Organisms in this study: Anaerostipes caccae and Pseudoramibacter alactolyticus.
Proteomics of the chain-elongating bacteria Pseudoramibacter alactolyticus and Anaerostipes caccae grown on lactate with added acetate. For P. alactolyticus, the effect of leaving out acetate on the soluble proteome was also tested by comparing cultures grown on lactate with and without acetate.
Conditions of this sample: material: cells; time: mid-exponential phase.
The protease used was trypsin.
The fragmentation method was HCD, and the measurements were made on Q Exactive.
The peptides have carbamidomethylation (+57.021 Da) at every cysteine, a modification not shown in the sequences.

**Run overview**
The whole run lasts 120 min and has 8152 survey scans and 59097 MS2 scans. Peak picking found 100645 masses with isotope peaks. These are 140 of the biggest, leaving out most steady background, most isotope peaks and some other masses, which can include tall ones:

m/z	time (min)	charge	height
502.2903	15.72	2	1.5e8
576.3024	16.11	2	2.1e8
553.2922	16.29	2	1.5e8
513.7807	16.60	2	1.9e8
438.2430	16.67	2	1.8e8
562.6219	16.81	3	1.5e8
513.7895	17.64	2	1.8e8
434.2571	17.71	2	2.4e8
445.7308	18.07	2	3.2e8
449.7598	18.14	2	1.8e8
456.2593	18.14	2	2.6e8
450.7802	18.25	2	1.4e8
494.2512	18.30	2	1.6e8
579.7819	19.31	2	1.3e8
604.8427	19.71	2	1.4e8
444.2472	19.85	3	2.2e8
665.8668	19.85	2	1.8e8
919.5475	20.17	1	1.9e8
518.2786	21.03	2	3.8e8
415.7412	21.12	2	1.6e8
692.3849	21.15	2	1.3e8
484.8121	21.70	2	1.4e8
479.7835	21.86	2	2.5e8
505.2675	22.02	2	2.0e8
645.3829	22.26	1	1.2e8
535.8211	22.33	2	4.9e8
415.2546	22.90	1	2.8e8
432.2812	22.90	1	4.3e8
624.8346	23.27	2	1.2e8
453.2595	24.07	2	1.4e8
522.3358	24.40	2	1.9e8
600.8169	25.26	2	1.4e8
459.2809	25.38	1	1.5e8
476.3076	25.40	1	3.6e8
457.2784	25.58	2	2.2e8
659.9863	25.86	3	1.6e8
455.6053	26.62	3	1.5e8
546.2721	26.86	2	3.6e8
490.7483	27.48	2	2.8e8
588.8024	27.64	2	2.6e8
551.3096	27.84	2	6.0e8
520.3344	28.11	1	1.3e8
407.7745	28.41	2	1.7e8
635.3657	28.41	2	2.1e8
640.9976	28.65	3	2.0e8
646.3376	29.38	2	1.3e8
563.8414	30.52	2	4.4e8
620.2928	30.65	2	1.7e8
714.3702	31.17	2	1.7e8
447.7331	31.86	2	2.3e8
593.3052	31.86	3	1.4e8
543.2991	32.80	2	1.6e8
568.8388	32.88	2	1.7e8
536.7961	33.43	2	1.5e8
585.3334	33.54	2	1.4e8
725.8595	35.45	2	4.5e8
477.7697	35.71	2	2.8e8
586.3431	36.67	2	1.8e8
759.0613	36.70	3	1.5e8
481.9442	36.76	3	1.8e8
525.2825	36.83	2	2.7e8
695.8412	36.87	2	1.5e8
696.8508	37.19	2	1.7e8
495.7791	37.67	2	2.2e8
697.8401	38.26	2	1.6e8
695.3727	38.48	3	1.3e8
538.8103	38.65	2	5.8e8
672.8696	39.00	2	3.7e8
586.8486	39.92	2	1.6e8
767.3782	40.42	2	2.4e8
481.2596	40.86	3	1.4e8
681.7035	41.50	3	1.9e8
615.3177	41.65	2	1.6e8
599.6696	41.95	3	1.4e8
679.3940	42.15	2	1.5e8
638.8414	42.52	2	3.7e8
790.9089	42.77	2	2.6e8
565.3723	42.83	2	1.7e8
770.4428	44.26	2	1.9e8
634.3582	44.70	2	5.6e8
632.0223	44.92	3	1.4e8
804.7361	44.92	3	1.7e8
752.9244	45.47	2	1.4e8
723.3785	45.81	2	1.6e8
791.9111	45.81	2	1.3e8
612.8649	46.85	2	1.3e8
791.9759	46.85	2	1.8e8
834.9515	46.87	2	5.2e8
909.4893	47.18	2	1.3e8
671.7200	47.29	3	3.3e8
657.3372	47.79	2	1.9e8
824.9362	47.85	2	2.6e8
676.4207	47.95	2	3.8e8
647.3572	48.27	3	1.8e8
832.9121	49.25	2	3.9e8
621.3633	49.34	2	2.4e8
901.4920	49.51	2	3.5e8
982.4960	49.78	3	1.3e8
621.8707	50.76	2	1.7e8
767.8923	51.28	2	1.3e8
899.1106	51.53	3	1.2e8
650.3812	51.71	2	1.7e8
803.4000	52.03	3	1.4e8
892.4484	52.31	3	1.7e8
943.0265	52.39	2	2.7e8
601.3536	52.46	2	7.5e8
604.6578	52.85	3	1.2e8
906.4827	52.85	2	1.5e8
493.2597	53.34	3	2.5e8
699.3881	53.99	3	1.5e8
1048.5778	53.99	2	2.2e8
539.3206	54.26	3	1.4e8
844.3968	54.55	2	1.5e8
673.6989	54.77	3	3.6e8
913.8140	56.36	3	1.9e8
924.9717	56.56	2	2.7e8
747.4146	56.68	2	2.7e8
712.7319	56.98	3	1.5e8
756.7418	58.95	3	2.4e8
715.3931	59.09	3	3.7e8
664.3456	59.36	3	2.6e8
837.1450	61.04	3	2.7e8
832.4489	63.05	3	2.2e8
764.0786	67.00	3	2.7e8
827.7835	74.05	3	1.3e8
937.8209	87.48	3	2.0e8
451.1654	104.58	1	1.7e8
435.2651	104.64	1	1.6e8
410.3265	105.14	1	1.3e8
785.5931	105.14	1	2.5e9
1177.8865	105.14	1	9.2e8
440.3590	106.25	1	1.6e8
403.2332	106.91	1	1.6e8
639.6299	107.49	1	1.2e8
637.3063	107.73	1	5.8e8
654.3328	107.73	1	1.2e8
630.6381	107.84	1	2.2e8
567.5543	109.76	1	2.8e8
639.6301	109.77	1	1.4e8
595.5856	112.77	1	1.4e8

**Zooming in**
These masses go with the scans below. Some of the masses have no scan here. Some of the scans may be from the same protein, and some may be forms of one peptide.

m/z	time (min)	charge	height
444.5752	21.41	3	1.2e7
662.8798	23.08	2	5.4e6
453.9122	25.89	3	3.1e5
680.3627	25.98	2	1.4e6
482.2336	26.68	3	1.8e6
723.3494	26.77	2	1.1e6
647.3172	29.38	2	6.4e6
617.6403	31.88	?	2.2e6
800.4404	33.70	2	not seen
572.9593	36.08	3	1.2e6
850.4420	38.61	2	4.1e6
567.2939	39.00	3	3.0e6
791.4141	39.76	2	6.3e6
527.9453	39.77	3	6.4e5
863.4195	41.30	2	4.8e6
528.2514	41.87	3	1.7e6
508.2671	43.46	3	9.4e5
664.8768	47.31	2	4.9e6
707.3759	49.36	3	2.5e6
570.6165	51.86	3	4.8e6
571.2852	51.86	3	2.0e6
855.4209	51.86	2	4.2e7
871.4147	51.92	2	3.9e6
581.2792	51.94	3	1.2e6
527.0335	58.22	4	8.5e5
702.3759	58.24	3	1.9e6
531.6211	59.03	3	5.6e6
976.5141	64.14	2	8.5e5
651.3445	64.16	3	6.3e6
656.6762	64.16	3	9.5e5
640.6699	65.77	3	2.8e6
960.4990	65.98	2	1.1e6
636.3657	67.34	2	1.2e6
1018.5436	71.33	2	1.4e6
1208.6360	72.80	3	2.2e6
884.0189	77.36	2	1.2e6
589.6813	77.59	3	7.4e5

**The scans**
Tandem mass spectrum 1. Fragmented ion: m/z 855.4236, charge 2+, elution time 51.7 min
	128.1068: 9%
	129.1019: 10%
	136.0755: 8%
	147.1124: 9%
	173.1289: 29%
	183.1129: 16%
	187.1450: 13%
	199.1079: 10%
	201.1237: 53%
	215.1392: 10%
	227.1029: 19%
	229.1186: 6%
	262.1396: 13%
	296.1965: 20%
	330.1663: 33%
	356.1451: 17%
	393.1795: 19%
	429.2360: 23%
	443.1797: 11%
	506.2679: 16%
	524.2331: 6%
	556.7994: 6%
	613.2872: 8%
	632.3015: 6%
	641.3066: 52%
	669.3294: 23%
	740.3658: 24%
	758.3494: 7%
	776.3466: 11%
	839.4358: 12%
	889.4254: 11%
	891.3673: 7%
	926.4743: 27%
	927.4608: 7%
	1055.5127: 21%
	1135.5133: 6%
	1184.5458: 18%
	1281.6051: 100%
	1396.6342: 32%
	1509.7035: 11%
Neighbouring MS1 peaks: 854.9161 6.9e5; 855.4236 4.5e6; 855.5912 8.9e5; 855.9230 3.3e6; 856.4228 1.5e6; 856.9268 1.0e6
Suggested sequence: VTLDPEESVAYIMDK [99%]
Source protein: Electron transfer flavoprotein small subunit (ANACAC_00252, B0M9N0, Anaerostipes caccae)
Ion assignments: 129.1019 y1-H2O | 136.0755 imm. Y | 147.1124 y1 | 173.1289 a2 | 183.1129 b2-H2O | 187.1450 int(TL-CO) | 199.1079 int(PE-CO) | 201.1237 b2 | 215.1392 int(TL) | 227.1029 int(PE) | 229.1186 int(LD) | 262.1396 y2 | 296.1965 b3-H2O | 330.1663 int(TLD) | 356.1451 int(PEE) | 393.1795 y3 | 429.2360 b4 | 443.1797 int(PEES) | 506.2679 y4 | 613.2872 int(PEESVA) | 632.3015 y11-H2O^2 | 641.3066 y11^2 | 669.3294 y5 | 740.3658 y6 | 839.4358 y7 | 926.4743 y8 | 1055.5127 y9 | 1184.5458 y10 | 1281.6051 y11 | 1396.6342 y12 | 1509.7035 y13

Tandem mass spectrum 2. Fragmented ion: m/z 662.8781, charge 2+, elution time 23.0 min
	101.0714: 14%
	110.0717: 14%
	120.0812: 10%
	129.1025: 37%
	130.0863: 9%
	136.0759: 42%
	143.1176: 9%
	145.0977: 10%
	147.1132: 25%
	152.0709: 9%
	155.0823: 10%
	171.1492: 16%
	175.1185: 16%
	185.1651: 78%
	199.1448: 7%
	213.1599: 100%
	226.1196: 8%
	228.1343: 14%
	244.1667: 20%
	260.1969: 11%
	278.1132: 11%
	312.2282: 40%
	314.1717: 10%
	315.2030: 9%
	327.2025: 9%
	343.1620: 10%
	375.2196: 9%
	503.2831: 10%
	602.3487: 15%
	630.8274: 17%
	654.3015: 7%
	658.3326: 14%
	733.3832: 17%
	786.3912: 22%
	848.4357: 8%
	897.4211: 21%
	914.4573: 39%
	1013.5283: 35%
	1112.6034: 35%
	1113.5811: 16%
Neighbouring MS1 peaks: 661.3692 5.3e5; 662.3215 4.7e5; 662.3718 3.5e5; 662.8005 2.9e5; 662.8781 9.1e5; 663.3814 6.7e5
Suggested sequence: VIVVQQDVEAPK [99%]
Source protein: UDP-N-acetylmuramoyl-L-alanyl-D-glutamate--2,6-diaminopimelate ligase (murE, B0ME97, Anaerostipes caccae)
Ion assignments: 101.0714 imm. Q | 129.1025 y1-H2O | 130.0863 y1-NH3 | 147.1132 y1 | 171.1492 int(VV-CO) | 185.1651 a2 | 199.1448 int(VV) | 213.1599 b2 | 228.1343 int(VQ) | 244.1667 y2 | 312.2282 b3 | 315.2030 y3 | 327.2025 int(VVQ) | 343.1620 int(QDV) | 786.3912 y7 | 914.4573 y8 | 1013.5283 y9 | 1112.6034 y10

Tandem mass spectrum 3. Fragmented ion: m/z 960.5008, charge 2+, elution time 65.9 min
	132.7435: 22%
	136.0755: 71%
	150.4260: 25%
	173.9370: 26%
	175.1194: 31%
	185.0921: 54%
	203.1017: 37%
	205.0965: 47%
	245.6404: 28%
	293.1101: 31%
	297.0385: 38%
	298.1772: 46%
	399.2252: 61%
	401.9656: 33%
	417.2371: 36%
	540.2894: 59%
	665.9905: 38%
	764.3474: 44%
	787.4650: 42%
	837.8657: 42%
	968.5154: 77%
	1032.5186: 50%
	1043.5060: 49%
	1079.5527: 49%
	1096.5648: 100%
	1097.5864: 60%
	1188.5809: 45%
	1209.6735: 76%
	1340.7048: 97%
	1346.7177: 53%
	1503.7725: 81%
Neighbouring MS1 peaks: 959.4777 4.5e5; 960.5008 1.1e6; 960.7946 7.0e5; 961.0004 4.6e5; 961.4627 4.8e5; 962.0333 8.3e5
Suggested sequence: TTITYMIQSVLEHAGQK [90%]
Source protein: UDP-N-acetylmuramoyl-L-alanyl-D-glutamate--2,6-diaminopimelate ligase (murE, B0ME97, Anaerostipes caccae)
Ion assignments: 136.0755 imm. Y | 185.0921 b2-H2O | 203.1017 b2 | 298.1772 b3-H2O | 399.2252 b4-H2O | 417.2371 b4 | 540.2894 y5 | 968.5154 y9 | 1079.5527 y10-NH3 | 1096.5648 y10 | 1209.6735 y11 | 1340.7048 y12 | 1503.7725 y13

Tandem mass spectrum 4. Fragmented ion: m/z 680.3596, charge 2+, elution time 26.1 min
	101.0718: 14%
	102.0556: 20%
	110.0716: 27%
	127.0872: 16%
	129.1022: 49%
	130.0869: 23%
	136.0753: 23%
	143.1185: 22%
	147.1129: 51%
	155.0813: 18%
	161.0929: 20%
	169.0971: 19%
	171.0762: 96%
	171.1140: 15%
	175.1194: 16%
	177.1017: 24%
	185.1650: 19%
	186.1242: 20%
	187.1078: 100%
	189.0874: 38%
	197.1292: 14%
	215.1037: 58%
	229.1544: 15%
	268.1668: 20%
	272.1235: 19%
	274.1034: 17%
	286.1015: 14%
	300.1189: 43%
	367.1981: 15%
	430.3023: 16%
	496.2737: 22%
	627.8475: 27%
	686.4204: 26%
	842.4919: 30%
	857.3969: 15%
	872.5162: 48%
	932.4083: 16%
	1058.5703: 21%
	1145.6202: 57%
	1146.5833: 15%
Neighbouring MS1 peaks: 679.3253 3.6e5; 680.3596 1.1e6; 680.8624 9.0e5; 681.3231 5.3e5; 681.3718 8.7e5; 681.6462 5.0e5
Suggested sequence: DVSGESVQQGLLK [99%]
Source protein: ATP-dependent Clp protease, ATP-binding subunit ClpX (clpX, B0M944, Anaerostipes caccae)
Ion assignments: 101.0718 imm. Q | 102.0556 imm. E | 129.1022 y1-H2O | 130.0869 y1-NH3 | 147.1129 y1 | 187.1078 a2 | 215.1037 b2 | 274.1034 int(SGE) | 430.3023 y4 | 686.4204 y6 | 872.5162 y8 | 1058.5703 y10 | 1145.6202 y11

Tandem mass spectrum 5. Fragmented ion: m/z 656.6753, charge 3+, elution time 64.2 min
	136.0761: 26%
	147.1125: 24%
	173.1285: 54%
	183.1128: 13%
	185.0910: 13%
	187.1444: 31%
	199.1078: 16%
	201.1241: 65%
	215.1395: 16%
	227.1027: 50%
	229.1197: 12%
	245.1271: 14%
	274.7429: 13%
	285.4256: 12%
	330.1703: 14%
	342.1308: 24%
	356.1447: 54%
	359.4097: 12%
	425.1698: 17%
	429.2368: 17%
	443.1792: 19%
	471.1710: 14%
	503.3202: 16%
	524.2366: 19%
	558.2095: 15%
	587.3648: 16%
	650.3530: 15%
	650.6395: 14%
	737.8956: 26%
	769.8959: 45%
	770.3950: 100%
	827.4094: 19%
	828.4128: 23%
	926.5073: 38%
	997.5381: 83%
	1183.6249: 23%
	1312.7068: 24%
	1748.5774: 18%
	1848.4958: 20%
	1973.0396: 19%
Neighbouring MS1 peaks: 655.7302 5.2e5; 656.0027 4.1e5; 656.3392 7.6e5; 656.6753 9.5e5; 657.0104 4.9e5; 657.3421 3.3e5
Suggested sequence: VTLDPEESVAYIM[Oxidation]DKLK with an M+1 precursor [99%]
Source protein: Electron transfer flavoprotein small subunit (ANACAC_00252, B0M9N0, Anaerostipes caccae)
Ion assignments: 136.0761 imm. Y | 147.1125 y1 | 173.1285 a2 | 183.1128 b2-H2O | 187.1444 int(TL-CO) | 199.1078 int(PE-CO) | 201.1241 b2 | 215.1395 int(TL) | 227.1027 int(PE) | 229.1197 int(LD) | 342.1308 int(DPE) | 356.1447 int(PEE) | 429.2368 b4 | 443.1792 int(PEES) | 471.1710 int(DPEE) | 503.3202 y4 | 650.3530 y5 | 737.8956 y13-CH4SO^2 | 769.8959 y13^2 | 770.3950 y13^2 isotope | 827.4094 y14^2 | 926.5073 y7 | 997.5381 y8 | 1183.6249 y10 | 1312.7068 y11

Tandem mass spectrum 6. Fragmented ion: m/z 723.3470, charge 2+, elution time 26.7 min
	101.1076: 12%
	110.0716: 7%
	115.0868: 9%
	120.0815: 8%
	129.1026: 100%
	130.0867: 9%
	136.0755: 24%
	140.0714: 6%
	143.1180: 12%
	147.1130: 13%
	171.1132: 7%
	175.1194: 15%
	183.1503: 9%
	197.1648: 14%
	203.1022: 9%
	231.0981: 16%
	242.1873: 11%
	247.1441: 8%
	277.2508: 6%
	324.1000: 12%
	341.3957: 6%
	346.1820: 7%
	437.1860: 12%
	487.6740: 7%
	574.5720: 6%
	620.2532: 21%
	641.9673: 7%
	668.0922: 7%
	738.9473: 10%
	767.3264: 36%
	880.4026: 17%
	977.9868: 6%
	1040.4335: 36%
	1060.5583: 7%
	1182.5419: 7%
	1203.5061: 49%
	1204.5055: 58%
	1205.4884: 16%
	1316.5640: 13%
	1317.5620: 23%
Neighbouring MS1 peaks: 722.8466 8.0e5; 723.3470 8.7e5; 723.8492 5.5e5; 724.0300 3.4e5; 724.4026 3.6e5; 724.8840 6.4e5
Suggested sequence: KIYCLFGCGGNR with an M+1 precursor [99%]
Source protein: UDP-N-acetylmuramoyl-L-alanyl-D-glutamate--2,6-diaminopimelate ligase (murE, B0ME97, Anaerostipes caccae)
Ion assignments: 101.1076 a1 | 120.0815 imm. F | 136.0755 imm. Y | 175.1194 y1 | 242.1873 b2 | 346.1820 y3 | 437.1860 int(IYC) | 620.2532 y6 | 767.3264 y7 | 880.4026 y8 | 1040.4335 y9 | 1203.5061 y10 | 1204.5055 y10 isotope | 1316.5640 y11 | 1317.5620 y11 isotope

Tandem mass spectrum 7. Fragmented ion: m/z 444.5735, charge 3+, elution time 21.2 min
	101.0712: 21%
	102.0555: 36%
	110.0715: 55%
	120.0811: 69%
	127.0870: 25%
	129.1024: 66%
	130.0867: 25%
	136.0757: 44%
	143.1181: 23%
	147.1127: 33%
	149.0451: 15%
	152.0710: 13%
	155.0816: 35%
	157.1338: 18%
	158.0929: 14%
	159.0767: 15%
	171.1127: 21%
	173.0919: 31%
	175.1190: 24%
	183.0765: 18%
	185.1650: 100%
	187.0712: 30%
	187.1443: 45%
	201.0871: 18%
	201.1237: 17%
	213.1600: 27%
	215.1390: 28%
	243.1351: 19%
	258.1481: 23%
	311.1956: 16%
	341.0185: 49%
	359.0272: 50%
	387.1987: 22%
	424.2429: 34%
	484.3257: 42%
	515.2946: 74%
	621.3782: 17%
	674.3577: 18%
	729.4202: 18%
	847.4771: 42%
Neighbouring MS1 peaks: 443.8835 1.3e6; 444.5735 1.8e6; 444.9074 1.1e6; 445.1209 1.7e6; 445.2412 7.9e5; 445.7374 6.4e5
Suggested sequence: GPGEYVTIPDRK [90%]
Source protein: UDP-N-acetylmuramoyl-L-alanyl-D-glutamate--2,6-diaminopimelate ligase (murE, B0ME97, Anaerostipes caccae)
Ion assignments: 102.0555 imm. E | 127.0870 a2 | 129.1024 y1-H2O | 130.0867 y1-NH3 | 136.0757 imm. Y | 147.1127 y1 | 155.0816 b2 | 258.1481 y4^2 | 515.2946 y4 | 729.4202 y6

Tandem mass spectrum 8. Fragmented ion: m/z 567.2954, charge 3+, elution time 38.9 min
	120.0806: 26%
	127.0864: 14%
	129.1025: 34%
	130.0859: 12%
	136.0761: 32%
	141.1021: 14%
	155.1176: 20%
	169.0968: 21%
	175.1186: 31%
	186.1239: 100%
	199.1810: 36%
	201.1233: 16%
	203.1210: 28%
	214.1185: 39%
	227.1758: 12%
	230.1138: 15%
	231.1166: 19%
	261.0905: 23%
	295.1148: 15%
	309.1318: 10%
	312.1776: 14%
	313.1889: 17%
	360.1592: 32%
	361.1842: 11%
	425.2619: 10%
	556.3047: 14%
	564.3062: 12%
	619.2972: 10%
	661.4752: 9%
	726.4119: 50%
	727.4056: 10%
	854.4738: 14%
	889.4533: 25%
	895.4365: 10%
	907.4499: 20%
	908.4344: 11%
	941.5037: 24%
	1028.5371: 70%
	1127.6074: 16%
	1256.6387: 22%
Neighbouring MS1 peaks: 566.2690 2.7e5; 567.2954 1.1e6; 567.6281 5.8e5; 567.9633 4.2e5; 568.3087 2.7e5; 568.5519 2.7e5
Suggested sequence: NVVMEVSSQGLMLHR [99%]
Source protein: UDP-N-acetylmuramoyl-L-alanyl-D-glutamate--2,6-diaminopimelate ligase (murE, B0ME97, Anaerostipes caccae)
Ion assignments: 175.1186 y1 | 186.1239 a2 | 203.1210 int(VM-CO) | 214.1185 b2 | 231.1166 int(VM) | 261.0905 int(ME) | 312.1776 y2 | 313.1889 b3 | 360.1592 int(VME) | 425.2619 y3 | 556.3047 y4 | 564.3062 y10^2 | 726.4119 y6 | 854.4738 y7 | 941.5037 y8 | 1028.5371 y9 | 1127.6074 y10 | 1256.6387 y11

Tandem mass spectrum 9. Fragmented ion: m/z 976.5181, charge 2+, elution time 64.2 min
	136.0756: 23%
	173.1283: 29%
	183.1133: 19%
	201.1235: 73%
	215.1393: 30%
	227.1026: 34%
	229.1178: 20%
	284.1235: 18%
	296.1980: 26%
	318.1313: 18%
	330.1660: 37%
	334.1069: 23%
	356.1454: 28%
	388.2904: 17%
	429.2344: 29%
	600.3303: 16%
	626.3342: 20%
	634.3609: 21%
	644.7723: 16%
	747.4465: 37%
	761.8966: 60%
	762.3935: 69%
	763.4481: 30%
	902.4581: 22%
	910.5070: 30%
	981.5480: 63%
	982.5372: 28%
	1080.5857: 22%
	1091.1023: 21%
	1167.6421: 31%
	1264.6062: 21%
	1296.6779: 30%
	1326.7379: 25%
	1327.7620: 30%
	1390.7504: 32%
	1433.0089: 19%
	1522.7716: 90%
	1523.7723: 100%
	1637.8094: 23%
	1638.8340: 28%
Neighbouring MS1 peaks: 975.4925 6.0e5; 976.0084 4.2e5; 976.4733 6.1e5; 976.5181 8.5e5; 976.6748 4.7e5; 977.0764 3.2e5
Suggested sequence: VTLDPEESVAYIMDKLK with an M+1 precursor [99%]
Source protein: Electron transfer flavoprotein small subunit (ANACAC_00252, B0M9N0, Anaerostipes caccae)
Ion assignments: 136.0756 imm. Y | 173.1283 a2 | 183.1133 b2-H2O | 201.1235 b2 | 215.1393 int(TL) | 227.1026 int(PE) | 229.1178 int(LD) | 296.1980 b3-H2O | 330.1660 int(TLD) | 356.1454 int(PEE) | 388.2904 y3 | 429.2344 b4 | 634.3609 y5 | 747.4465 y6 | 761.8966 y13^2 | 762.3935 y13^2 isotope | 910.5070 y7 | 981.5480 y8 | 1167.6421 y10 | 1296.6779 y11 | 1522.7716 y13 | 1523.7723 y13 isotope | 1637.8094 y14

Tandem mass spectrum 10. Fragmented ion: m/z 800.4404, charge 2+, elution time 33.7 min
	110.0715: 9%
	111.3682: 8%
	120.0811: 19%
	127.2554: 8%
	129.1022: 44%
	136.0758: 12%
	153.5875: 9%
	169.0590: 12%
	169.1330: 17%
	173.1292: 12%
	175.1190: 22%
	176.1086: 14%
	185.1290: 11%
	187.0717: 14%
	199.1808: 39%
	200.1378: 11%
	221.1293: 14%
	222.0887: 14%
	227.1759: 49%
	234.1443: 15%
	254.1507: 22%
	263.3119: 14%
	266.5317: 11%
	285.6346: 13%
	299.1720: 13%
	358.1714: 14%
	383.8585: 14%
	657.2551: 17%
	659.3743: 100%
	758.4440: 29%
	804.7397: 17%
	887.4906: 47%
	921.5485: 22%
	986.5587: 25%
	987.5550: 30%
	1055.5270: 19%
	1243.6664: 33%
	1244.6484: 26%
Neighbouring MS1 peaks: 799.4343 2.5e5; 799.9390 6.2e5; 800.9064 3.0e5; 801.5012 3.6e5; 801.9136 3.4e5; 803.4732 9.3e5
Suggested sequence: LLEGAEVEVPVGATSK with an M+1 precursor [90%]
Source protein: ATP-dependent Clp protease, ATP-binding subunit ClpX (clpX, B0M944, Anaerostipes caccae)
Ion assignments: 129.1022 y1-H2O | 187.0717 int(EG) | 199.1808 a2 | 227.1759 b2 | 234.1443 y2 | 254.1507 int(PVG) | 659.3743 y7 | 758.4440 y8 | 887.4906 y9 | 986.5587 y10 | 987.5550 y10 isotope | 1243.6664 y13

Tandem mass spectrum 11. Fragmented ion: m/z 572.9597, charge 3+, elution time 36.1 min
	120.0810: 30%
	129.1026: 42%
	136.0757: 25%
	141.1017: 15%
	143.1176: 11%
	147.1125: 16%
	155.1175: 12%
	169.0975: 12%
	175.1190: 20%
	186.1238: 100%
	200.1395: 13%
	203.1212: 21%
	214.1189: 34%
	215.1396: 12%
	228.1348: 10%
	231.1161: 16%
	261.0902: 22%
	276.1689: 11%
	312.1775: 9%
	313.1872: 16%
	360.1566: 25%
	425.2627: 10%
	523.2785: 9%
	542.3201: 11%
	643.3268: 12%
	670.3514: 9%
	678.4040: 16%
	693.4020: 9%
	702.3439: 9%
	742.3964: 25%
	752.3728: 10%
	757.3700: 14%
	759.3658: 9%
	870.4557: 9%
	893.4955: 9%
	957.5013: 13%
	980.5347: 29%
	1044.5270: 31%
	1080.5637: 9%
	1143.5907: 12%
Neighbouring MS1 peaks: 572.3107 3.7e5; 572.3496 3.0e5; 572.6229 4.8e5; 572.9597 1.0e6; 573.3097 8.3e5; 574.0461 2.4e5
Suggested sequence: NVVMEVSSQGLM[Oxidation]LHR with an M+1 precursor [99%]
Source protein: UDP-N-acetylmuramoyl-L-alanyl-D-glutamate--2,6-diaminopimelate ligase (murE, B0ME97, Anaerostipes caccae)
Ion assignments: 175.1190 y1 | 186.1238 a2 | 203.1212 int(VM-CO) | 214.1189 b2 | 231.1161 int(VM) | 261.0902 int(ME) | 312.1775 y2 | 313.1872 b3 | 360.1566 int(VME) | 425.2627 y3 | 678.4040 y6-CH4SO | 702.3439 y12^2 | 742.3964 y6 | 759.3658 b7 | 870.4557 y7 | 893.4955 y8-CH4SO | 957.5013 y8 | 1044.5270 y9 | 1143.5907 y10

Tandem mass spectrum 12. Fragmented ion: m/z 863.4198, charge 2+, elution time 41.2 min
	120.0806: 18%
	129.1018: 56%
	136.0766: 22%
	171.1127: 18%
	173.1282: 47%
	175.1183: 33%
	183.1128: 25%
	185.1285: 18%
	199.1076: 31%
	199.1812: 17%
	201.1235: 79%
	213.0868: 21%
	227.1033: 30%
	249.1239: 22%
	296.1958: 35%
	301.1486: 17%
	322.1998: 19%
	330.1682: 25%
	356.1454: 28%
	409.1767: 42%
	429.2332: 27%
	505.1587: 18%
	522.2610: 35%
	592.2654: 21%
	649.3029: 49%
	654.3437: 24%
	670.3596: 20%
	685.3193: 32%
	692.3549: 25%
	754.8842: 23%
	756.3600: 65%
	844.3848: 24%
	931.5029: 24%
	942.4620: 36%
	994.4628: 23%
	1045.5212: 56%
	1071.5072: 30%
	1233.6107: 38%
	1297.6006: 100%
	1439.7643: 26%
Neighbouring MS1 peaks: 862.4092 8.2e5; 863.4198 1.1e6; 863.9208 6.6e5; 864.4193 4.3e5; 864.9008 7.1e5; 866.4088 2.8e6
Compared with scan 1, this peptide measures about 15.99 Da heavier. The peaks in common include that scan's b2 and b4. Shifted by that mass: that scan's y3 to 409.1767, y4 to 522.2610, y5 to 685.3193, y6 to 756.3600, y8 to 942.4620.
Suggested sequence: VTLDPEESVAYIM[Oxidation]DK [99%]
Source protein: Electron transfer flavoprotein small subunit (ANACAC_00252, B0M9N0, Anaerostipes caccae)
Ion assignments: 129.1018 y1-H2O | 136.0766 imm. Y | 171.1127 int(VA) | 173.1282 a2 | 183.1128 b2-H2O | 199.1076 int(PE-CO) | 201.1235 b2 | 213.0868 int(DP) | 227.1033 int(PE) | 296.1958 b3-H2O | 330.1682 int(TLD) | 356.1454 int(PEE) | 409.1767 y3 | 429.2332 b4 | 522.2610 y4 | 592.2654 y10-NH3^2 | 649.3029 y11^2 | 685.3193 y5 | 756.3600 y6 | 942.4620 y8 | 1071.5072 y9 | 1297.6006 y11

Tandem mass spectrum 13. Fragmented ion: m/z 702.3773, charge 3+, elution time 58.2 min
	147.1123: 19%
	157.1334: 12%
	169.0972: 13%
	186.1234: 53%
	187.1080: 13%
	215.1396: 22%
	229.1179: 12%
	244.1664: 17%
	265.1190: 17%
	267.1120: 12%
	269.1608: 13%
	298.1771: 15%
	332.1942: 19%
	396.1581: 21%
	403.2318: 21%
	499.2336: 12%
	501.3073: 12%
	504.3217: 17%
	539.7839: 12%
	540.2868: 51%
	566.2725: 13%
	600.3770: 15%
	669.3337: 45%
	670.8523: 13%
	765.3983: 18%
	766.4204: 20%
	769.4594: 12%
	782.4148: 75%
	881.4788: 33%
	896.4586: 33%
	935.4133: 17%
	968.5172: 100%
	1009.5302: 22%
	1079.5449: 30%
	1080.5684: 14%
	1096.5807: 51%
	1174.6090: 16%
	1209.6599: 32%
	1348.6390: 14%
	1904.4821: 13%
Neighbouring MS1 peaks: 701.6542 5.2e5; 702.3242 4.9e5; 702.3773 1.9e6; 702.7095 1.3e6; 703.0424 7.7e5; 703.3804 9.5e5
Relative to scan 3, this peptide measures about 185.12 Da heavier. Recurring here: that scan's y5, y9, y10 and y11.
Suggested sequence: GKTTITYMIQSVLEHAGQK [99%]
Source protein: UDP-N-acetylmuramoyl-L-alanyl-D-glutamate--2,6-diaminopimelate ligase (murE, B0ME97, Anaerostipes caccae)
Ion assignments: 147.1123 y1 | 169.0972 b2-NH3 | 186.1234 b2 | 187.1080 int(SV) | 215.1396 int(TI) | 265.1190 int(TY) | 269.1608 b3-H2O | 332.1942 y3 | 396.1581 int(TYM) | 403.2318 y4 | 501.3073 b5 | 539.7839 y10-H2O^2 | 540.2868 y5 | 669.3337 y6 | 670.8523 y12^2 | 765.3983 y7-NH3 | 782.4148 y7 | 881.4788 y8 | 896.4586 b8 | 968.5172 y9 | 1009.5302 b9 | 1079.5449 y10-NH3 | 1096.5807 y10 | 1209.6599 y11

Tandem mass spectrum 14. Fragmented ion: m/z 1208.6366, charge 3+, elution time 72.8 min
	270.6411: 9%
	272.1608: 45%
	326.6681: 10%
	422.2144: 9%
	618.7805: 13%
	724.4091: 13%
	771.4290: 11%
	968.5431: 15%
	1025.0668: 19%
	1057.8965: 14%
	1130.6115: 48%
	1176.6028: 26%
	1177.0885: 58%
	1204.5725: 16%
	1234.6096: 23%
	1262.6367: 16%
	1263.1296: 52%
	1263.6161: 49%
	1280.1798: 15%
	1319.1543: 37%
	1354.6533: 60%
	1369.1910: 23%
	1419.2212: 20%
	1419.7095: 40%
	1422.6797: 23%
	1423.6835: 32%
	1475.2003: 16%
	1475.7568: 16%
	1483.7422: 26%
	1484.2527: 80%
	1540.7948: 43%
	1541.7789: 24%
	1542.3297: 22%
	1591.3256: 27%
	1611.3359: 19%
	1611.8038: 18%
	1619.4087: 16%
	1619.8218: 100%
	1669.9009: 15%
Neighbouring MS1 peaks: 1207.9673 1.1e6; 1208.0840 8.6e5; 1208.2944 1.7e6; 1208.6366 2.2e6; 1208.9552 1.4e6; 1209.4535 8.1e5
Suggested sequence: TGLIGTIETVIGDERIPSVN[Deamidated]TTPESYVIQESFR with an M+1 precursor [85%]
Source protein: UDP-N-acetylmuramoyl-L-alanyl-D-glutamate--2,6-diaminopimelate ligase (murE, B0ME97, Anaerostipes caccae)
Ion assignments: 272.1608 b3 | 1025.0668 b20-H2O^2 | 1177.0885 y20^2 | 1234.6096 y21^2 | 1263.1296 y22^2 | 1354.6533 y11 | 1369.1910 y24^2 | 1419.7095 y25^2 | 1475.2003 y26-H2O^2 | 1475.7568 y26-NH3^2 | 1484.2527 y26^2 | 1540.7948 y27^2 | 1591.3256 y28^2 | 1611.3359 y29-NH3^2 | 1619.8218 y29^2

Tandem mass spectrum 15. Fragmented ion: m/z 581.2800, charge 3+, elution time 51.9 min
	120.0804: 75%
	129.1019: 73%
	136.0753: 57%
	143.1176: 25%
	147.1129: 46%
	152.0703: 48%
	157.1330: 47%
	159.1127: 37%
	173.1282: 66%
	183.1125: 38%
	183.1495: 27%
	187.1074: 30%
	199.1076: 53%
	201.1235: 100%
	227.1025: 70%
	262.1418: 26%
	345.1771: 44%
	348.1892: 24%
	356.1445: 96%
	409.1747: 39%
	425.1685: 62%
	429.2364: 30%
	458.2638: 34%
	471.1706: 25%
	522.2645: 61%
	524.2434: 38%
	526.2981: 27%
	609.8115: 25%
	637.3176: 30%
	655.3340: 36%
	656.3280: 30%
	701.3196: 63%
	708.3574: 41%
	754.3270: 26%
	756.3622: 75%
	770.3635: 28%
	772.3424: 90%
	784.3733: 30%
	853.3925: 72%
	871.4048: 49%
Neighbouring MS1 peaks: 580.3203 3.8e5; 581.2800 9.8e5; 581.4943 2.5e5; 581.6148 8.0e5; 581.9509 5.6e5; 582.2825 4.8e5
Compared with scan 1, this peptide measures about 31.99 Da heavier. Shared peaks include scan 1's b2, b4, y1 and y2. Shifted by that mass: scan 1's y3 to 425.1685, y5 to 701.3196, y6 to 772.3424.
Suggested sequence: VTLDPEESVAYIM[Dioxidation]DK [90%]
Source protein: Electron transfer flavoprotein small subunit (ANACAC_00252, B0M9N0, Anaerostipes caccae)
Ion assignments: 129.1019 y1-H2O | 136.0753 imm. Y | 147.1129 y1 | 159.1127 int(SV-CO) | 173.1282 a2 | 183.1125 b2-H2O | 187.1074 int(SV) | 199.1076 int(PE-CO) | 201.1235 b2 | 227.1025 int(PE) | 262.1418 y2 | 348.1892 int(AYI) | 356.1445 int(PEE) | 425.1685 y3 | 429.2364 b4 | 471.1706 int(DPEE) | 637.3176 b6-H2O | 655.3340 b6 | 701.3196 y5 | 772.3424 y6 | 784.3733 b7 | 853.3925 b8-H2O | 871.4048 b8

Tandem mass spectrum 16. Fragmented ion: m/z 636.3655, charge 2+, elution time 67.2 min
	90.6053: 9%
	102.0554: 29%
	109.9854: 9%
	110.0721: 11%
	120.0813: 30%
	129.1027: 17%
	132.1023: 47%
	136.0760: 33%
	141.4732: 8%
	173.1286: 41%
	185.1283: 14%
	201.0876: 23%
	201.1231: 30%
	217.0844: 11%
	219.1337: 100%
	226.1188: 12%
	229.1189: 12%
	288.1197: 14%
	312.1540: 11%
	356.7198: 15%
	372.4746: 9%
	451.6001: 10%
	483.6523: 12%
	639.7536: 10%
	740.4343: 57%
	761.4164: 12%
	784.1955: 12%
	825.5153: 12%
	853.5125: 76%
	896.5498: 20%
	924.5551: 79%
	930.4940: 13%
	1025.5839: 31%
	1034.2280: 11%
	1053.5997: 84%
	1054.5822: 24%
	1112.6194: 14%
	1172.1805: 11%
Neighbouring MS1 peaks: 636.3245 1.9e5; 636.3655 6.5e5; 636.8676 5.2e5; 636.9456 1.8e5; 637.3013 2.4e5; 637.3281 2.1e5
Suggested sequence: DLIREIIAESI [99%]
Source protein: UDP-N-acetylmuramoyl-L-alanyl-D-glutamate--2,6-diaminopimelate ligase (murE, B0ME97, Anaerostipes caccae)
Ion assignments: 102.0554 imm. E | 132.1023 y1 | 185.1283 int(IA) | 201.0876 int(AE) | 201.1231 a2 | 217.0844 int(ES) | 219.1337 y2 | 229.1189 b2 | 288.1197 int(AES) | 740.4343 b6 | 853.5125 b7 | 924.5551 b8 | 1053.5997 b9

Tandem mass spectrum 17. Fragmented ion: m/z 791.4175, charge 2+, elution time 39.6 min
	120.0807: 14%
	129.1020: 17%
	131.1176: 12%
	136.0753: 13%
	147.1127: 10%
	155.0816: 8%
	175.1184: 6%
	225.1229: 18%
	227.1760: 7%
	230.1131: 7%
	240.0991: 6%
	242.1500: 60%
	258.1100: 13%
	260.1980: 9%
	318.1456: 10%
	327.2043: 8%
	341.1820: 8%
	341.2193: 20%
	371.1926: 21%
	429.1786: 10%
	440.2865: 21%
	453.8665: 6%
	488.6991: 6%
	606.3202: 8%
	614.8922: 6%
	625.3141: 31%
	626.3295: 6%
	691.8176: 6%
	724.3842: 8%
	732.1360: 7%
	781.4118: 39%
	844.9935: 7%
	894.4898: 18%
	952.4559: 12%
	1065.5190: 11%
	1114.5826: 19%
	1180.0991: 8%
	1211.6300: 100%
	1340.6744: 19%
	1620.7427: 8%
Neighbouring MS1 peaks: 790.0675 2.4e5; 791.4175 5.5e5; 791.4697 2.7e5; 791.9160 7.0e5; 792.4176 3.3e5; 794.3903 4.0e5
Suggested sequence: IQEPGYLGVSYDLK [99%]
Source protein: UDP-N-acetylmuramoyl-L-alanyl-D-glutamate--2,6-diaminopimelate ligase (murE, B0ME97, Anaerostipes caccae)
Ion assignments: 129.1020 y1-H2O | 136.0753 imm. Y | 147.1127 y1 | 155.0816 int(PG) | 225.1229 b2-NH3 | 230.1131 int(QE-CO) | 240.0991 int(QE-H2O) | 242.1500 b2 | 258.1100 int(QE) | 260.1980 y2 | 318.1456 int(PGY) | 371.1926 b3 | 606.3202 y11^2 | 625.3141 y5 | 724.3842 y6 | 781.4118 y7 | 894.4898 y8 | 1114.5826 y10 | 1211.6300 y11 | 1340.6744 y12

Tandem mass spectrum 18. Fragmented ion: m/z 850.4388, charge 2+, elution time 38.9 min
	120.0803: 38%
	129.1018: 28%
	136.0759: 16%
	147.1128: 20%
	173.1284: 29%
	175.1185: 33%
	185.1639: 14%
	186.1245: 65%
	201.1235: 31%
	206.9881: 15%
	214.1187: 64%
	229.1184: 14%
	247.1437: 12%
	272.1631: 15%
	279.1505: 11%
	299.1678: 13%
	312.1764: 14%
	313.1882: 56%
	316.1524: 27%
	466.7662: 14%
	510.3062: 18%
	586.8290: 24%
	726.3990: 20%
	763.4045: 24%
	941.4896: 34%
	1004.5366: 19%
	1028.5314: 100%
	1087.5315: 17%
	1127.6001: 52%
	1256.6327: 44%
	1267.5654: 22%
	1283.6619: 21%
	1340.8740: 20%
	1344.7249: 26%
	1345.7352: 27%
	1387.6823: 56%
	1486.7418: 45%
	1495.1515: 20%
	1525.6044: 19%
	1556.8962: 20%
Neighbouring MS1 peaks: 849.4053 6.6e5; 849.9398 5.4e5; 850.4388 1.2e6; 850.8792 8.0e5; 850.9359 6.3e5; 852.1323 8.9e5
The same neutral mass as scan 8, at another charge and at about the same time. Shared peaks include scan 8's b3, y1, y2, y6, y8, y9, y10 and y11.
Suggested sequence: NVVMEVSSQGLMLHR [99%]
Source protein: UDP-N-acetylmuramoyl-L-alanyl-D-glutamate--2,6-diaminopimelate ligase (murE, B0ME97, Anaerostipes caccae)
Ion assignments: 175.1185 y1 | 186.1245 a2 | 201.1235 int(EV-CO) | 214.1187 b2 | 229.1184 int(EV) | 299.1678 int(QGL) | 312.1764 y2 | 313.1882 b3 | 316.1524 int(EVS) | 726.3990 y6 | 941.4896 y8 | 1028.5314 y9 | 1127.6001 y10 | 1256.6327 y11 | 1387.6823 y12 | 1486.7418 y13

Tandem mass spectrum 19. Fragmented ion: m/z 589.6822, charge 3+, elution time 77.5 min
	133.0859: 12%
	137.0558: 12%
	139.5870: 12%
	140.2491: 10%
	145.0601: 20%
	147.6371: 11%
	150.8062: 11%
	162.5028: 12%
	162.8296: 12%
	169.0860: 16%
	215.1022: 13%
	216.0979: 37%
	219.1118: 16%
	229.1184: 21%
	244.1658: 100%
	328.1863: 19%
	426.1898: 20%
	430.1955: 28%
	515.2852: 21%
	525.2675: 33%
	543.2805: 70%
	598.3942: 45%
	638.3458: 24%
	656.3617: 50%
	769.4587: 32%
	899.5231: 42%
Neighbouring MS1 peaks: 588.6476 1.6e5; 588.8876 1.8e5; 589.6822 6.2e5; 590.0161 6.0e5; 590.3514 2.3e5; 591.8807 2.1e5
Suggested sequence: SGAVDIIIVDSVAALVPK [99%]
Source protein: Protein RecA (recA, B0MJ53, Anaerostipes caccae)
Ion assignments: 145.0601 b2 | 215.1022 int(VD) | 216.0979 b3 | 229.1184 int(DI) | 244.1658 y2 | 328.1863 int(VDI) | 430.1955 b5 | 515.2852 a6 | 525.2675 b6-H2O | 543.2805 b6 | 598.3942 y6 | 638.3458 b7-H2O | 656.3617 b7 | 769.4587 b8 | 899.5231 y9

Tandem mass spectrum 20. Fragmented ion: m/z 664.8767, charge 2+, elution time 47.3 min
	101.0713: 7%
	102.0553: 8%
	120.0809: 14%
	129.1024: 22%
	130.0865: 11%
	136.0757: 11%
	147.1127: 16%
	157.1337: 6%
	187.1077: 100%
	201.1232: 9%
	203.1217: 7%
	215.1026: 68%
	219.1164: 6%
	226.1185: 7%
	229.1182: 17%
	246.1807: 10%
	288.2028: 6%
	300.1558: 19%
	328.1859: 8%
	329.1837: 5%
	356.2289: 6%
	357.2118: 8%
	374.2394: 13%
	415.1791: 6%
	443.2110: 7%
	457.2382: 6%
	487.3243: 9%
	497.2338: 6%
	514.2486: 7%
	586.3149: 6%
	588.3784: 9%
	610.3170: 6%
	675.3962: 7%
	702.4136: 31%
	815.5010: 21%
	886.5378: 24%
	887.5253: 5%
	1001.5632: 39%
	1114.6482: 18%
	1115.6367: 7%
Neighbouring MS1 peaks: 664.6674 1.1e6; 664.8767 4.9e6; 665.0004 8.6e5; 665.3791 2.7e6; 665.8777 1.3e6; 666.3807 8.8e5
Suggested sequence: DVLDALNTIQVK [99%]
Source protein: UDP-N-acetylmuramoyl-L-alanyl-D-glutamate--2,6-diaminopimelate ligase (murE, B0ME97, Anaerostipes caccae)
Ion assignments: 101.0713 imm. Q | 129.1024 y1-H2O | 130.0865 y1-NH3 | 147.1127 y1 | 187.1077 a2 | 201.1232 int(LD-CO) | 215.1026 b2 | 229.1182 int(LD) | 246.1807 y2 | 300.1558 int(LDA) | 328.1859 b3 | 329.1837 int(LNT) | 356.2289 y3-H2O | 357.2118 y3-NH3 | 374.2394 y3 | 443.2110 b4 | 457.2382 int(NTIQ) | 487.3243 y4 | 514.2486 b5 | 588.3784 y5 | 702.4136 y6 | 815.5010 y7 | 886.5378 y8 | 1001.5632 y9 | 1114.6482 y10

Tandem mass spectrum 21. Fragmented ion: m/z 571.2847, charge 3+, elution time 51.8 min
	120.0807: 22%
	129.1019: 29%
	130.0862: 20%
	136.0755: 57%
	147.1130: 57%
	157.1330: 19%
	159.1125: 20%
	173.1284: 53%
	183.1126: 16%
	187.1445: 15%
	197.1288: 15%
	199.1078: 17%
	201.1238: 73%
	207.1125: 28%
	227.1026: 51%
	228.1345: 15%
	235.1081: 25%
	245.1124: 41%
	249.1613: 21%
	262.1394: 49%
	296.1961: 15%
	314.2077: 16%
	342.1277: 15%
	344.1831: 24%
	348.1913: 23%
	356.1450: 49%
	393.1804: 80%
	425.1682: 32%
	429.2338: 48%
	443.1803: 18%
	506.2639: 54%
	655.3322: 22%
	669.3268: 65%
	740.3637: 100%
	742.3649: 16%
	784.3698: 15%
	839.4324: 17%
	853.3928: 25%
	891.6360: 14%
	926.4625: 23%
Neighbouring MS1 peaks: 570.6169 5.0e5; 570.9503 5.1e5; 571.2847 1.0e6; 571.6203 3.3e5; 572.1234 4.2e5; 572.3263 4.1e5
Suggested sequence: VTLDPEESVAYIMDK with an M+2 precursor [99%]
Source protein: Electron transfer flavoprotein small subunit (ANACAC_00252, B0M9N0, Anaerostipes caccae)
Ion assignments: 129.1019 y1-H2O | 130.0862 y1-NH3 | 136.0755 imm. Y | 147.1130 y1 | 173.1284 a2 | 183.1126 b2-H2O | 199.1078 int(PE-CO) | 201.1238 b2 | 207.1125 int(AY-CO) | 227.1026 int(PE) | 235.1081 int(AY) | 245.1124 y2-NH3 | 262.1394 y2 | 296.1961 b3-H2O | 314.2077 b3 | 342.1277 int(DPE) | 348.1913 int(AYI) | 356.1450 int(PEE) | 393.1804 y3 | 429.2338 b4 | 443.1803 int(PEES) | 506.2639 y4 | 655.3322 b6 | 669.3268 y5 | 740.3637 y6 | 784.3698 b7 | 839.4324 y7 | 853.3928 b8-H2O | 926.4625 y8

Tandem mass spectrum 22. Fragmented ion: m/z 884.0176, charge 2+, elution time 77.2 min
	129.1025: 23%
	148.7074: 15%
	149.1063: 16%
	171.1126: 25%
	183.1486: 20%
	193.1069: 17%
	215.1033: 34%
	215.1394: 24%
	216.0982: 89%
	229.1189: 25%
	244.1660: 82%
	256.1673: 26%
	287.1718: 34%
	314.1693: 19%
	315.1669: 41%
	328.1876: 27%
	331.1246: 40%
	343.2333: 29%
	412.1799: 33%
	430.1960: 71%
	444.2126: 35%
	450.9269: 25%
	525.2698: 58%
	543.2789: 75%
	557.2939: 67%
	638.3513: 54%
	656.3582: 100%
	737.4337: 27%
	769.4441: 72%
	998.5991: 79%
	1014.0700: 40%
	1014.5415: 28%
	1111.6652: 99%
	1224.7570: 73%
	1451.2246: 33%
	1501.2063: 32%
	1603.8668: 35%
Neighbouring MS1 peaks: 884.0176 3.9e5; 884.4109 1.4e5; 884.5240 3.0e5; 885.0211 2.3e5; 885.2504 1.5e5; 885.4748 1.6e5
The same neutral mass as scan 19, at another charge and at about the same time. The peaks in common include scan 19's b3, b5, b6, b7, b8 and y2.
Suggested sequence: SGAVDIIIVDSVAALVPK [90%]
Source protein: Protein RecA (recA, B0MJ53, Anaerostipes caccae)
Ion assignments: 129.1025 y1-H2O | 171.1126 int(AV) | 215.1033 int(VD) | 216.0982 b3 | 229.1189 int(DI) | 244.1660 y2 | 256.1673 int(AAL) | 287.1718 a4 | 315.1669 b4 | 328.1876 int(VDI) | 343.2333 y3 | 412.1799 b5-H2O | 430.1960 b5 | 525.2698 b6-H2O | 543.2789 b6 | 638.3513 b7-H2O | 656.3582 b7 | 769.4441 b8 | 998.5991 y10 | 1111.6652 y11 | 1224.7570 y12

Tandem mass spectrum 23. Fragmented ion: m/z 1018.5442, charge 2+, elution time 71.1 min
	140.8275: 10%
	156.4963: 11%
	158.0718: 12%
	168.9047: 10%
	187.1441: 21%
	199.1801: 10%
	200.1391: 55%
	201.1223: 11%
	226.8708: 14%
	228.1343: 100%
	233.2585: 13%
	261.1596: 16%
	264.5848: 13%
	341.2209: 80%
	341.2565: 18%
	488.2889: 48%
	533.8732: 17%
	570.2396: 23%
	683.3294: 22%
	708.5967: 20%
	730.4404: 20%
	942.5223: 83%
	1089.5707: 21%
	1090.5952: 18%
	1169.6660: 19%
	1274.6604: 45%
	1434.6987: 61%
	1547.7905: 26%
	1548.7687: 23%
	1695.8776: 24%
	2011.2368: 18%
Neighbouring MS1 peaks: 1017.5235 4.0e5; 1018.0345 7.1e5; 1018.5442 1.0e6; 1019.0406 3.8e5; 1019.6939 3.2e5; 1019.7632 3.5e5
Suggested sequence: NILFICGGAFPDLDEIIK with an M+1 precursor [90%]
Source protein: ATP-dependent Clp protease, ATP-binding subunit ClpX (clpX, B0M944, Anaerostipes caccae)
Ion assignments: 200.1391 a2 | 228.1343 b2 | 261.1596 int(LF) | 341.2209 b3 | 488.2889 b4 | 570.2396 int(PDLDE) | 683.3294 int(PDLDEI) | 730.4404 y6 | 942.5223 y8 | 1089.5707 y9 | 1274.6604 y12 | 1434.6987 y13 | 1547.7905 y14

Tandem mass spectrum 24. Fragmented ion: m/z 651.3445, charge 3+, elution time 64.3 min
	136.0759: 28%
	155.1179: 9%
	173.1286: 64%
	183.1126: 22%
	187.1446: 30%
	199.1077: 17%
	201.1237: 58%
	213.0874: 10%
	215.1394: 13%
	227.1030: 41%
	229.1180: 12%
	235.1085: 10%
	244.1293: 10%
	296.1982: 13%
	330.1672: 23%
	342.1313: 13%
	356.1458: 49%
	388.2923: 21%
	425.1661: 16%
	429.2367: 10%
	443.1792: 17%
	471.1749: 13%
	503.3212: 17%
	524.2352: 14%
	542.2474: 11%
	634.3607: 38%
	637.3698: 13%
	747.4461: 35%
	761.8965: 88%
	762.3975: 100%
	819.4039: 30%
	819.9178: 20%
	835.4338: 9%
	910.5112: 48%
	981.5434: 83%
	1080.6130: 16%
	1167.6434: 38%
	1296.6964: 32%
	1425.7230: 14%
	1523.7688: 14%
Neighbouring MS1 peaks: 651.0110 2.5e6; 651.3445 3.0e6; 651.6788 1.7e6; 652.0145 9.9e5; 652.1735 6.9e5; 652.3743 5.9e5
Suggested sequence: VTLDPEESVAYIMDKLK with an M+1 precursor [99%]
Source protein: Electron transfer flavoprotein small subunit (ANACAC_00252, B0M9N0, Anaerostipes caccae)
Ion assignments: 136.0759 imm. Y | 173.1286 a2 | 183.1126 b2-H2O | 187.1446 int(TL-CO) | 199.1077 int(PE-CO) | 201.1237 b2 | 213.0874 int(DP) | 215.1394 int(TL) | 227.1030 int(PE) | 229.1180 int(LD) | 235.1085 int(AY) | 244.1293 int(DK) | 296.1982 b3-H2O | 330.1672 int(TLD) | 342.1313 int(DPE) | 356.1458 int(PEE) | 388.2923 y3 | 429.2367 b4 | 443.1792 int(PEES) | 471.1749 int(DPEE) | 503.3212 y4 | 542.2474 int(PEESV) | 634.3607 y5 | 747.4461 y6 | 761.8965 y13^2 | 762.3975 y13^2 isotope | 819.4039 y14^2 | 910.5112 y7 | 981.5434 y8 | 1080.6130 y9 | 1167.6434 y10 | 1296.6964 y11 | 1425.7230 y12

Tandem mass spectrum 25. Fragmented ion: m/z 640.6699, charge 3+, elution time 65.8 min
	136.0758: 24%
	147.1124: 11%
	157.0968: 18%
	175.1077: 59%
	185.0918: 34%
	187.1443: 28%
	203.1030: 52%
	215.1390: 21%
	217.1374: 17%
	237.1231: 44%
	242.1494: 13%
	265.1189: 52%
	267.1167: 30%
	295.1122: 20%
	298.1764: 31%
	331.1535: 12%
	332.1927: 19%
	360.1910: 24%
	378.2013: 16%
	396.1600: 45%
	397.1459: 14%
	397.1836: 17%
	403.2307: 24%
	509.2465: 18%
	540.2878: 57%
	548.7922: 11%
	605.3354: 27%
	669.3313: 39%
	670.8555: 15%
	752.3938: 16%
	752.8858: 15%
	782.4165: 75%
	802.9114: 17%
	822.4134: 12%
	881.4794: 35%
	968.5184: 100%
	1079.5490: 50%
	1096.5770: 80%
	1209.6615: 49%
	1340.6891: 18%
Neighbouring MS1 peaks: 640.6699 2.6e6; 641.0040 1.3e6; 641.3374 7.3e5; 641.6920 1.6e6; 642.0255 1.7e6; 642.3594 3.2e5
The same neutral mass as scan 3, at another charge and at about the same time. Shared peaks include that scan's b2, y5, y9, y10, y11 and y12.
Suggested sequence: TTITYMIQSVLEHAGQK [99%]
Source protein: UDP-N-acetylmuramoyl-L-alanyl-D-glutamate--2,6-diaminopimelate ligase (murE, B0ME97, Anaerostipes caccae)
Ion assignments: 136.0758 imm. Y | 147.1124 y1 | 175.1077 a2 | 185.0918 b2-H2O | 187.1443 int(TI-CO) | 203.1030 b2 | 215.1390 int(TI) | 237.1231 int(TY-CO) | 242.1494 int(IQ) | 265.1189 int(TY) | 267.1167 int(YM-CO) | 295.1122 int(YM) | 298.1764 b3-H2O | 332.1927 y3 | 360.1910 int(ITY-H2O) | 378.2013 int(ITY) | 396.1600 int(TYM) | 403.2307 y4 | 509.2465 int(ITYM) | 540.2878 y5 | 548.7922 y10^2 | 605.3354 y11^2 | 669.3313 y6 | 670.8555 y12^2 | 752.3938 y13^2 | 782.4165 y7 | 802.9114 y14^2 | 881.4794 y8 | 968.5184 y9 | 1079.5490 y10-NH3 | 1096.5770 y10 | 1209.6615 y11 | 1340.6891 y12

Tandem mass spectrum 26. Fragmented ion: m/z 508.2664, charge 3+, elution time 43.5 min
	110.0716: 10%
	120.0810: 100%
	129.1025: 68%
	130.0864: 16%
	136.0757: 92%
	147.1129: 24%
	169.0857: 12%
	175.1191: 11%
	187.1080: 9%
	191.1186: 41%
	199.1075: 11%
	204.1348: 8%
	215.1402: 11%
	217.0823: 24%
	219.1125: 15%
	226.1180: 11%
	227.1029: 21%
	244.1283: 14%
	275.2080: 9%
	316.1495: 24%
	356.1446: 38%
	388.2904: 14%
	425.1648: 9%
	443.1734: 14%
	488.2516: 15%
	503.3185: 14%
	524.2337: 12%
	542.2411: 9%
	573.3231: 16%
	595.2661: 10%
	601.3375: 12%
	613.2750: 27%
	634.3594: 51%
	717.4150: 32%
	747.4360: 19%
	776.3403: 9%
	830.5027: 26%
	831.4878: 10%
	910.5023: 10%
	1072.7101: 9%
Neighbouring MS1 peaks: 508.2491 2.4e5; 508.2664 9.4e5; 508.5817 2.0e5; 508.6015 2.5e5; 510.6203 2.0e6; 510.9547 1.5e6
Suggested sequence: PEESVAYIMDKLK [99%]
Source protein: Electron transfer flavoprotein small subunit (ANACAC_00252, B0M9N0, Anaerostipes caccae)
Ion assignments: 129.1025 y1-H2O | 130.0864 y1-NH3 | 136.0757 imm. Y | 147.1129 y1 | 187.1080 int(SV) | 199.1075 a2 | 217.0823 int(ES) | 227.1029 b2 | 244.1283 int(DK) | 316.1495 int(ESV) | 356.1446 b3 | 388.2904 y3 | 425.1648 b4-H2O | 443.1734 b4 | 488.2516 int(IMDK) | 503.3185 y4 | 524.2337 b5-H2O | 542.2411 b5 | 595.2661 b6-H2O | 613.2750 b6 | 634.3594 y5 | 747.4360 y6 | 776.3403 b7 | 910.5023 y7

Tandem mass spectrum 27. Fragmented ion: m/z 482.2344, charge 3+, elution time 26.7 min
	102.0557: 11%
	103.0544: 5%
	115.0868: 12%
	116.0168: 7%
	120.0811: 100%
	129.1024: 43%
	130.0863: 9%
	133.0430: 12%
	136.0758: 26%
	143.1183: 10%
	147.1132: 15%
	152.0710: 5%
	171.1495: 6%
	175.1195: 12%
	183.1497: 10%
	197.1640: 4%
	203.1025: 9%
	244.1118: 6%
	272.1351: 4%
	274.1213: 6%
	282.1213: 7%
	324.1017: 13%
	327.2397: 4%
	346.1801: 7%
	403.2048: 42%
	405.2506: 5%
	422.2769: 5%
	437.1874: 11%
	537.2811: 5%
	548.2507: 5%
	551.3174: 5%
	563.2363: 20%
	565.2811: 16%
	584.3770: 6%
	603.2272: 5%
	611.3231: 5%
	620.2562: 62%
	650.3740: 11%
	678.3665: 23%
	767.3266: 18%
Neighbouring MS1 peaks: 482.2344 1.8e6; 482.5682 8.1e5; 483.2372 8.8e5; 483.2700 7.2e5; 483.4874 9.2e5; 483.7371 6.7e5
Suggested sequence: KIYCLFGCGGNR [99%]
Source protein: UDP-N-acetylmuramoyl-L-alanyl-D-glutamate--2,6-diaminopimelate ligase (murE, B0ME97, Anaerostipes caccae)
Ion assignments: 120.0811 imm. F | 133.0430 imm. C(cam) | 136.0758 imm. Y | 175.1195 y1 | 272.1351 y2-NH3 | 274.1213 int(CL) | 282.1213 y5^2 | 324.1017 int(YC) | 346.1801 y3 | 403.2048 y4 | 405.2506 b3 | 437.1874 int(IYC) | 548.2507 b4-NH3 | 563.2363 y5 | 565.2811 b4 | 603.2272 y6-NH3 | 620.2562 y6 | 650.3740 a5 | 678.3665 b5 | 767.3266 y7

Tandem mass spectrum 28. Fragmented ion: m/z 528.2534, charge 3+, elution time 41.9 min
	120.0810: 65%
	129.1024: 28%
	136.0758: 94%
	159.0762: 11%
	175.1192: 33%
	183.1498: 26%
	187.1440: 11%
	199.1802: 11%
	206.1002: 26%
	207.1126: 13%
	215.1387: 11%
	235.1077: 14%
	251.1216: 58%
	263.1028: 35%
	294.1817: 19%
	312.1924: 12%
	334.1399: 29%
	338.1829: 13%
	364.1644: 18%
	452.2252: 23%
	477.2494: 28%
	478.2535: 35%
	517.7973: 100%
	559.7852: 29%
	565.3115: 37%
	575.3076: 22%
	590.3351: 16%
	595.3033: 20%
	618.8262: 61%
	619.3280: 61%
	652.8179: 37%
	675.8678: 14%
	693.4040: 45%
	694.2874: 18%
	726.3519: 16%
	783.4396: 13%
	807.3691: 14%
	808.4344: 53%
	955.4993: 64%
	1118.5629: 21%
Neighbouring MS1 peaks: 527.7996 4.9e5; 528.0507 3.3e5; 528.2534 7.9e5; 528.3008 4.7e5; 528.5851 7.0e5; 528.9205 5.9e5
Suggested sequence: MFDAYFDKINYR [99%]
Source protein: Phosphatidylglycerol lysyltransferase C-terminal domain-containing protein (ANACAC_01334, B0MCP2, Anaerostipes caccae)
Ion assignments: 120.0810 imm. F | 136.0758 imm. Y | 175.1192 y1 | 207.1126 int(AY-CO) | 235.1077 int(AY) | 251.1216 a2 | 263.1028 int(FD) | 334.1399 int(FDA) | 338.1829 y2 | 452.2252 y3 | 478.2535 y7^2 | 559.7852 y8^2 | 565.3115 y4 | 595.3033 y9^2 | 652.8179 y10^2 | 693.4040 y5 | 726.3519 y11^2 | 808.4344 y6 | 955.4993 y7 | 1118.5629 y8

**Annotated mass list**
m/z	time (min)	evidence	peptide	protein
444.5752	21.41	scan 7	GPGEYVTIPDRK	murE
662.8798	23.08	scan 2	VIVVQQDVEAPK	murE
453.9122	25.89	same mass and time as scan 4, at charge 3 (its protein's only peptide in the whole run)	DVSGESVQQGLLK	clpX (rests on one peptide)
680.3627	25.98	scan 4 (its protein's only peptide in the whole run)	DVSGESVQQGLLK	clpX (rests on one peptide)
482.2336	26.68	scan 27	KIYCLFGCGGNR	murE
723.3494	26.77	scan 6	KIYCLFGCGGNR with an M+1 precursor	murE
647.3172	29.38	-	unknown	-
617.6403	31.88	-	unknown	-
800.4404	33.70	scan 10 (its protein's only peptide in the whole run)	LLEGAEVEVPVGATSK with an M+1 precursor	clpX (rests on one peptide)
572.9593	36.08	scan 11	NVVMEVSSQGLM[Oxidation]LHR with an M+1 precursor	murE
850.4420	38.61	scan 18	NVVMEVSSQGLMLHR	murE
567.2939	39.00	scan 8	NVVMEVSSQGLMLHR	murE
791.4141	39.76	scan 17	IQEPGYLGVSYDLK	murE
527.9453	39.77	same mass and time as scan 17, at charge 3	IQEPGYLGVSYDLK	murE
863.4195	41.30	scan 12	VTLDPEESVAYIM[Oxidation]DK	Electron transfer flavoprotein small subunit (B0M9N0)
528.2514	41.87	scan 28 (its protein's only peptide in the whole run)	MFDAYFDKINYR	Phosphatidylglycerol lysyltransferase C-terminal domain-containing protein (B0MCP2) (rests on one peptide)
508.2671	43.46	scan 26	PEESVAYIMDKLK	Electron transfer flavoprotein small subunit (B0M9N0)
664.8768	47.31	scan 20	DVLDALNTIQVK	murE
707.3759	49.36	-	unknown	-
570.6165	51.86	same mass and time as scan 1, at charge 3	VTLDPEESVAYIMDK	Electron transfer flavoprotein small subunit (B0M9N0)
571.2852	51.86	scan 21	VTLDPEESVAYIMDK with an M+2 precursor	Electron transfer flavoprotein small subunit (B0M9N0)
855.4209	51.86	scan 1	VTLDPEESVAYIMDK	Electron transfer flavoprotein small subunit (B0M9N0)
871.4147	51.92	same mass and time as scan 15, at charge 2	VTLDPEESVAYIM[Dioxidation]DK	Electron transfer flavoprotein small subunit (B0M9N0)
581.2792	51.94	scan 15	VTLDPEESVAYIM[Dioxidation]DK	Electron transfer flavoprotein small subunit (B0M9N0)
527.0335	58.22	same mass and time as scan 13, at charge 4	GKTTITYMIQSVLEHAGQK	murE
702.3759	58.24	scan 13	GKTTITYMIQSVLEHAGQK	murE
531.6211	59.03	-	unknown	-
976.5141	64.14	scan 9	VTLDPEESVAYIMDKLK with an M+1 precursor	Electron transfer flavoprotein small subunit (B0M9N0)
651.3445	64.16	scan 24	VTLDPEESVAYIMDKLK with an M+1 precursor	Electron transfer flavoprotein small subunit (B0M9N0)
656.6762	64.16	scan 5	VTLDPEESVAYIM[Oxidation]DKLK with an M+1 precursor	Electron transfer flavoprotein small subunit (B0M9N0)
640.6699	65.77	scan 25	TTITYMIQSVLEHAGQK	murE
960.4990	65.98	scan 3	TTITYMIQSVLEHAGQK	murE
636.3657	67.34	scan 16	DLIREIIAESI	murE
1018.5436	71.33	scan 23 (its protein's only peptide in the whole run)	NILFICGGAFPDLDEIIK with an M+1 precursor	clpX (rests on one peptide)
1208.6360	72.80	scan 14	TGLIGTIETVIGDERIPSVN[Deamidated]TTPESYVIQESFR with an M+1 precursor	murE
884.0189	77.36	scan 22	SGAVDIIIVDSVAALVPK	recA
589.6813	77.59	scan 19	SGAVDIIIVDSVAALVPK	recA

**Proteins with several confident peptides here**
- Scans 1, 5, 9, 12, 15, 21, 24 and 26: 3 peptides of Electron transfer flavoprotein small subunit (ANACAC_00252, B0M9N0, Anaerostipes caccae). These scans cover residues 239-255 of its 260 residues.
- Scans 2, 3, 6, 7, 8, 11, 13, 14, 16, 17, 18, 20, 25 and 27: 10 peptides of UDP-N-acetylmuramoyl-L-alanyl-D-glutamate--2,6-diaminopimelate ligase (murE, B0ME97, Anaerostipes caccae). These scans cover residues 63-74, 113-164, 173-187, 270-283, 319-330, 369-380, 425-436 and 476-486 of its 486 residues.
- Scans 4, 10 and 23: 3 peptides of ATP-dependent Clp protease, ATP-binding subunit ClpX (clpX, B0M944, Anaerostipes caccae). These scans cover residues 267-295 and 308-325 of its 480 residues.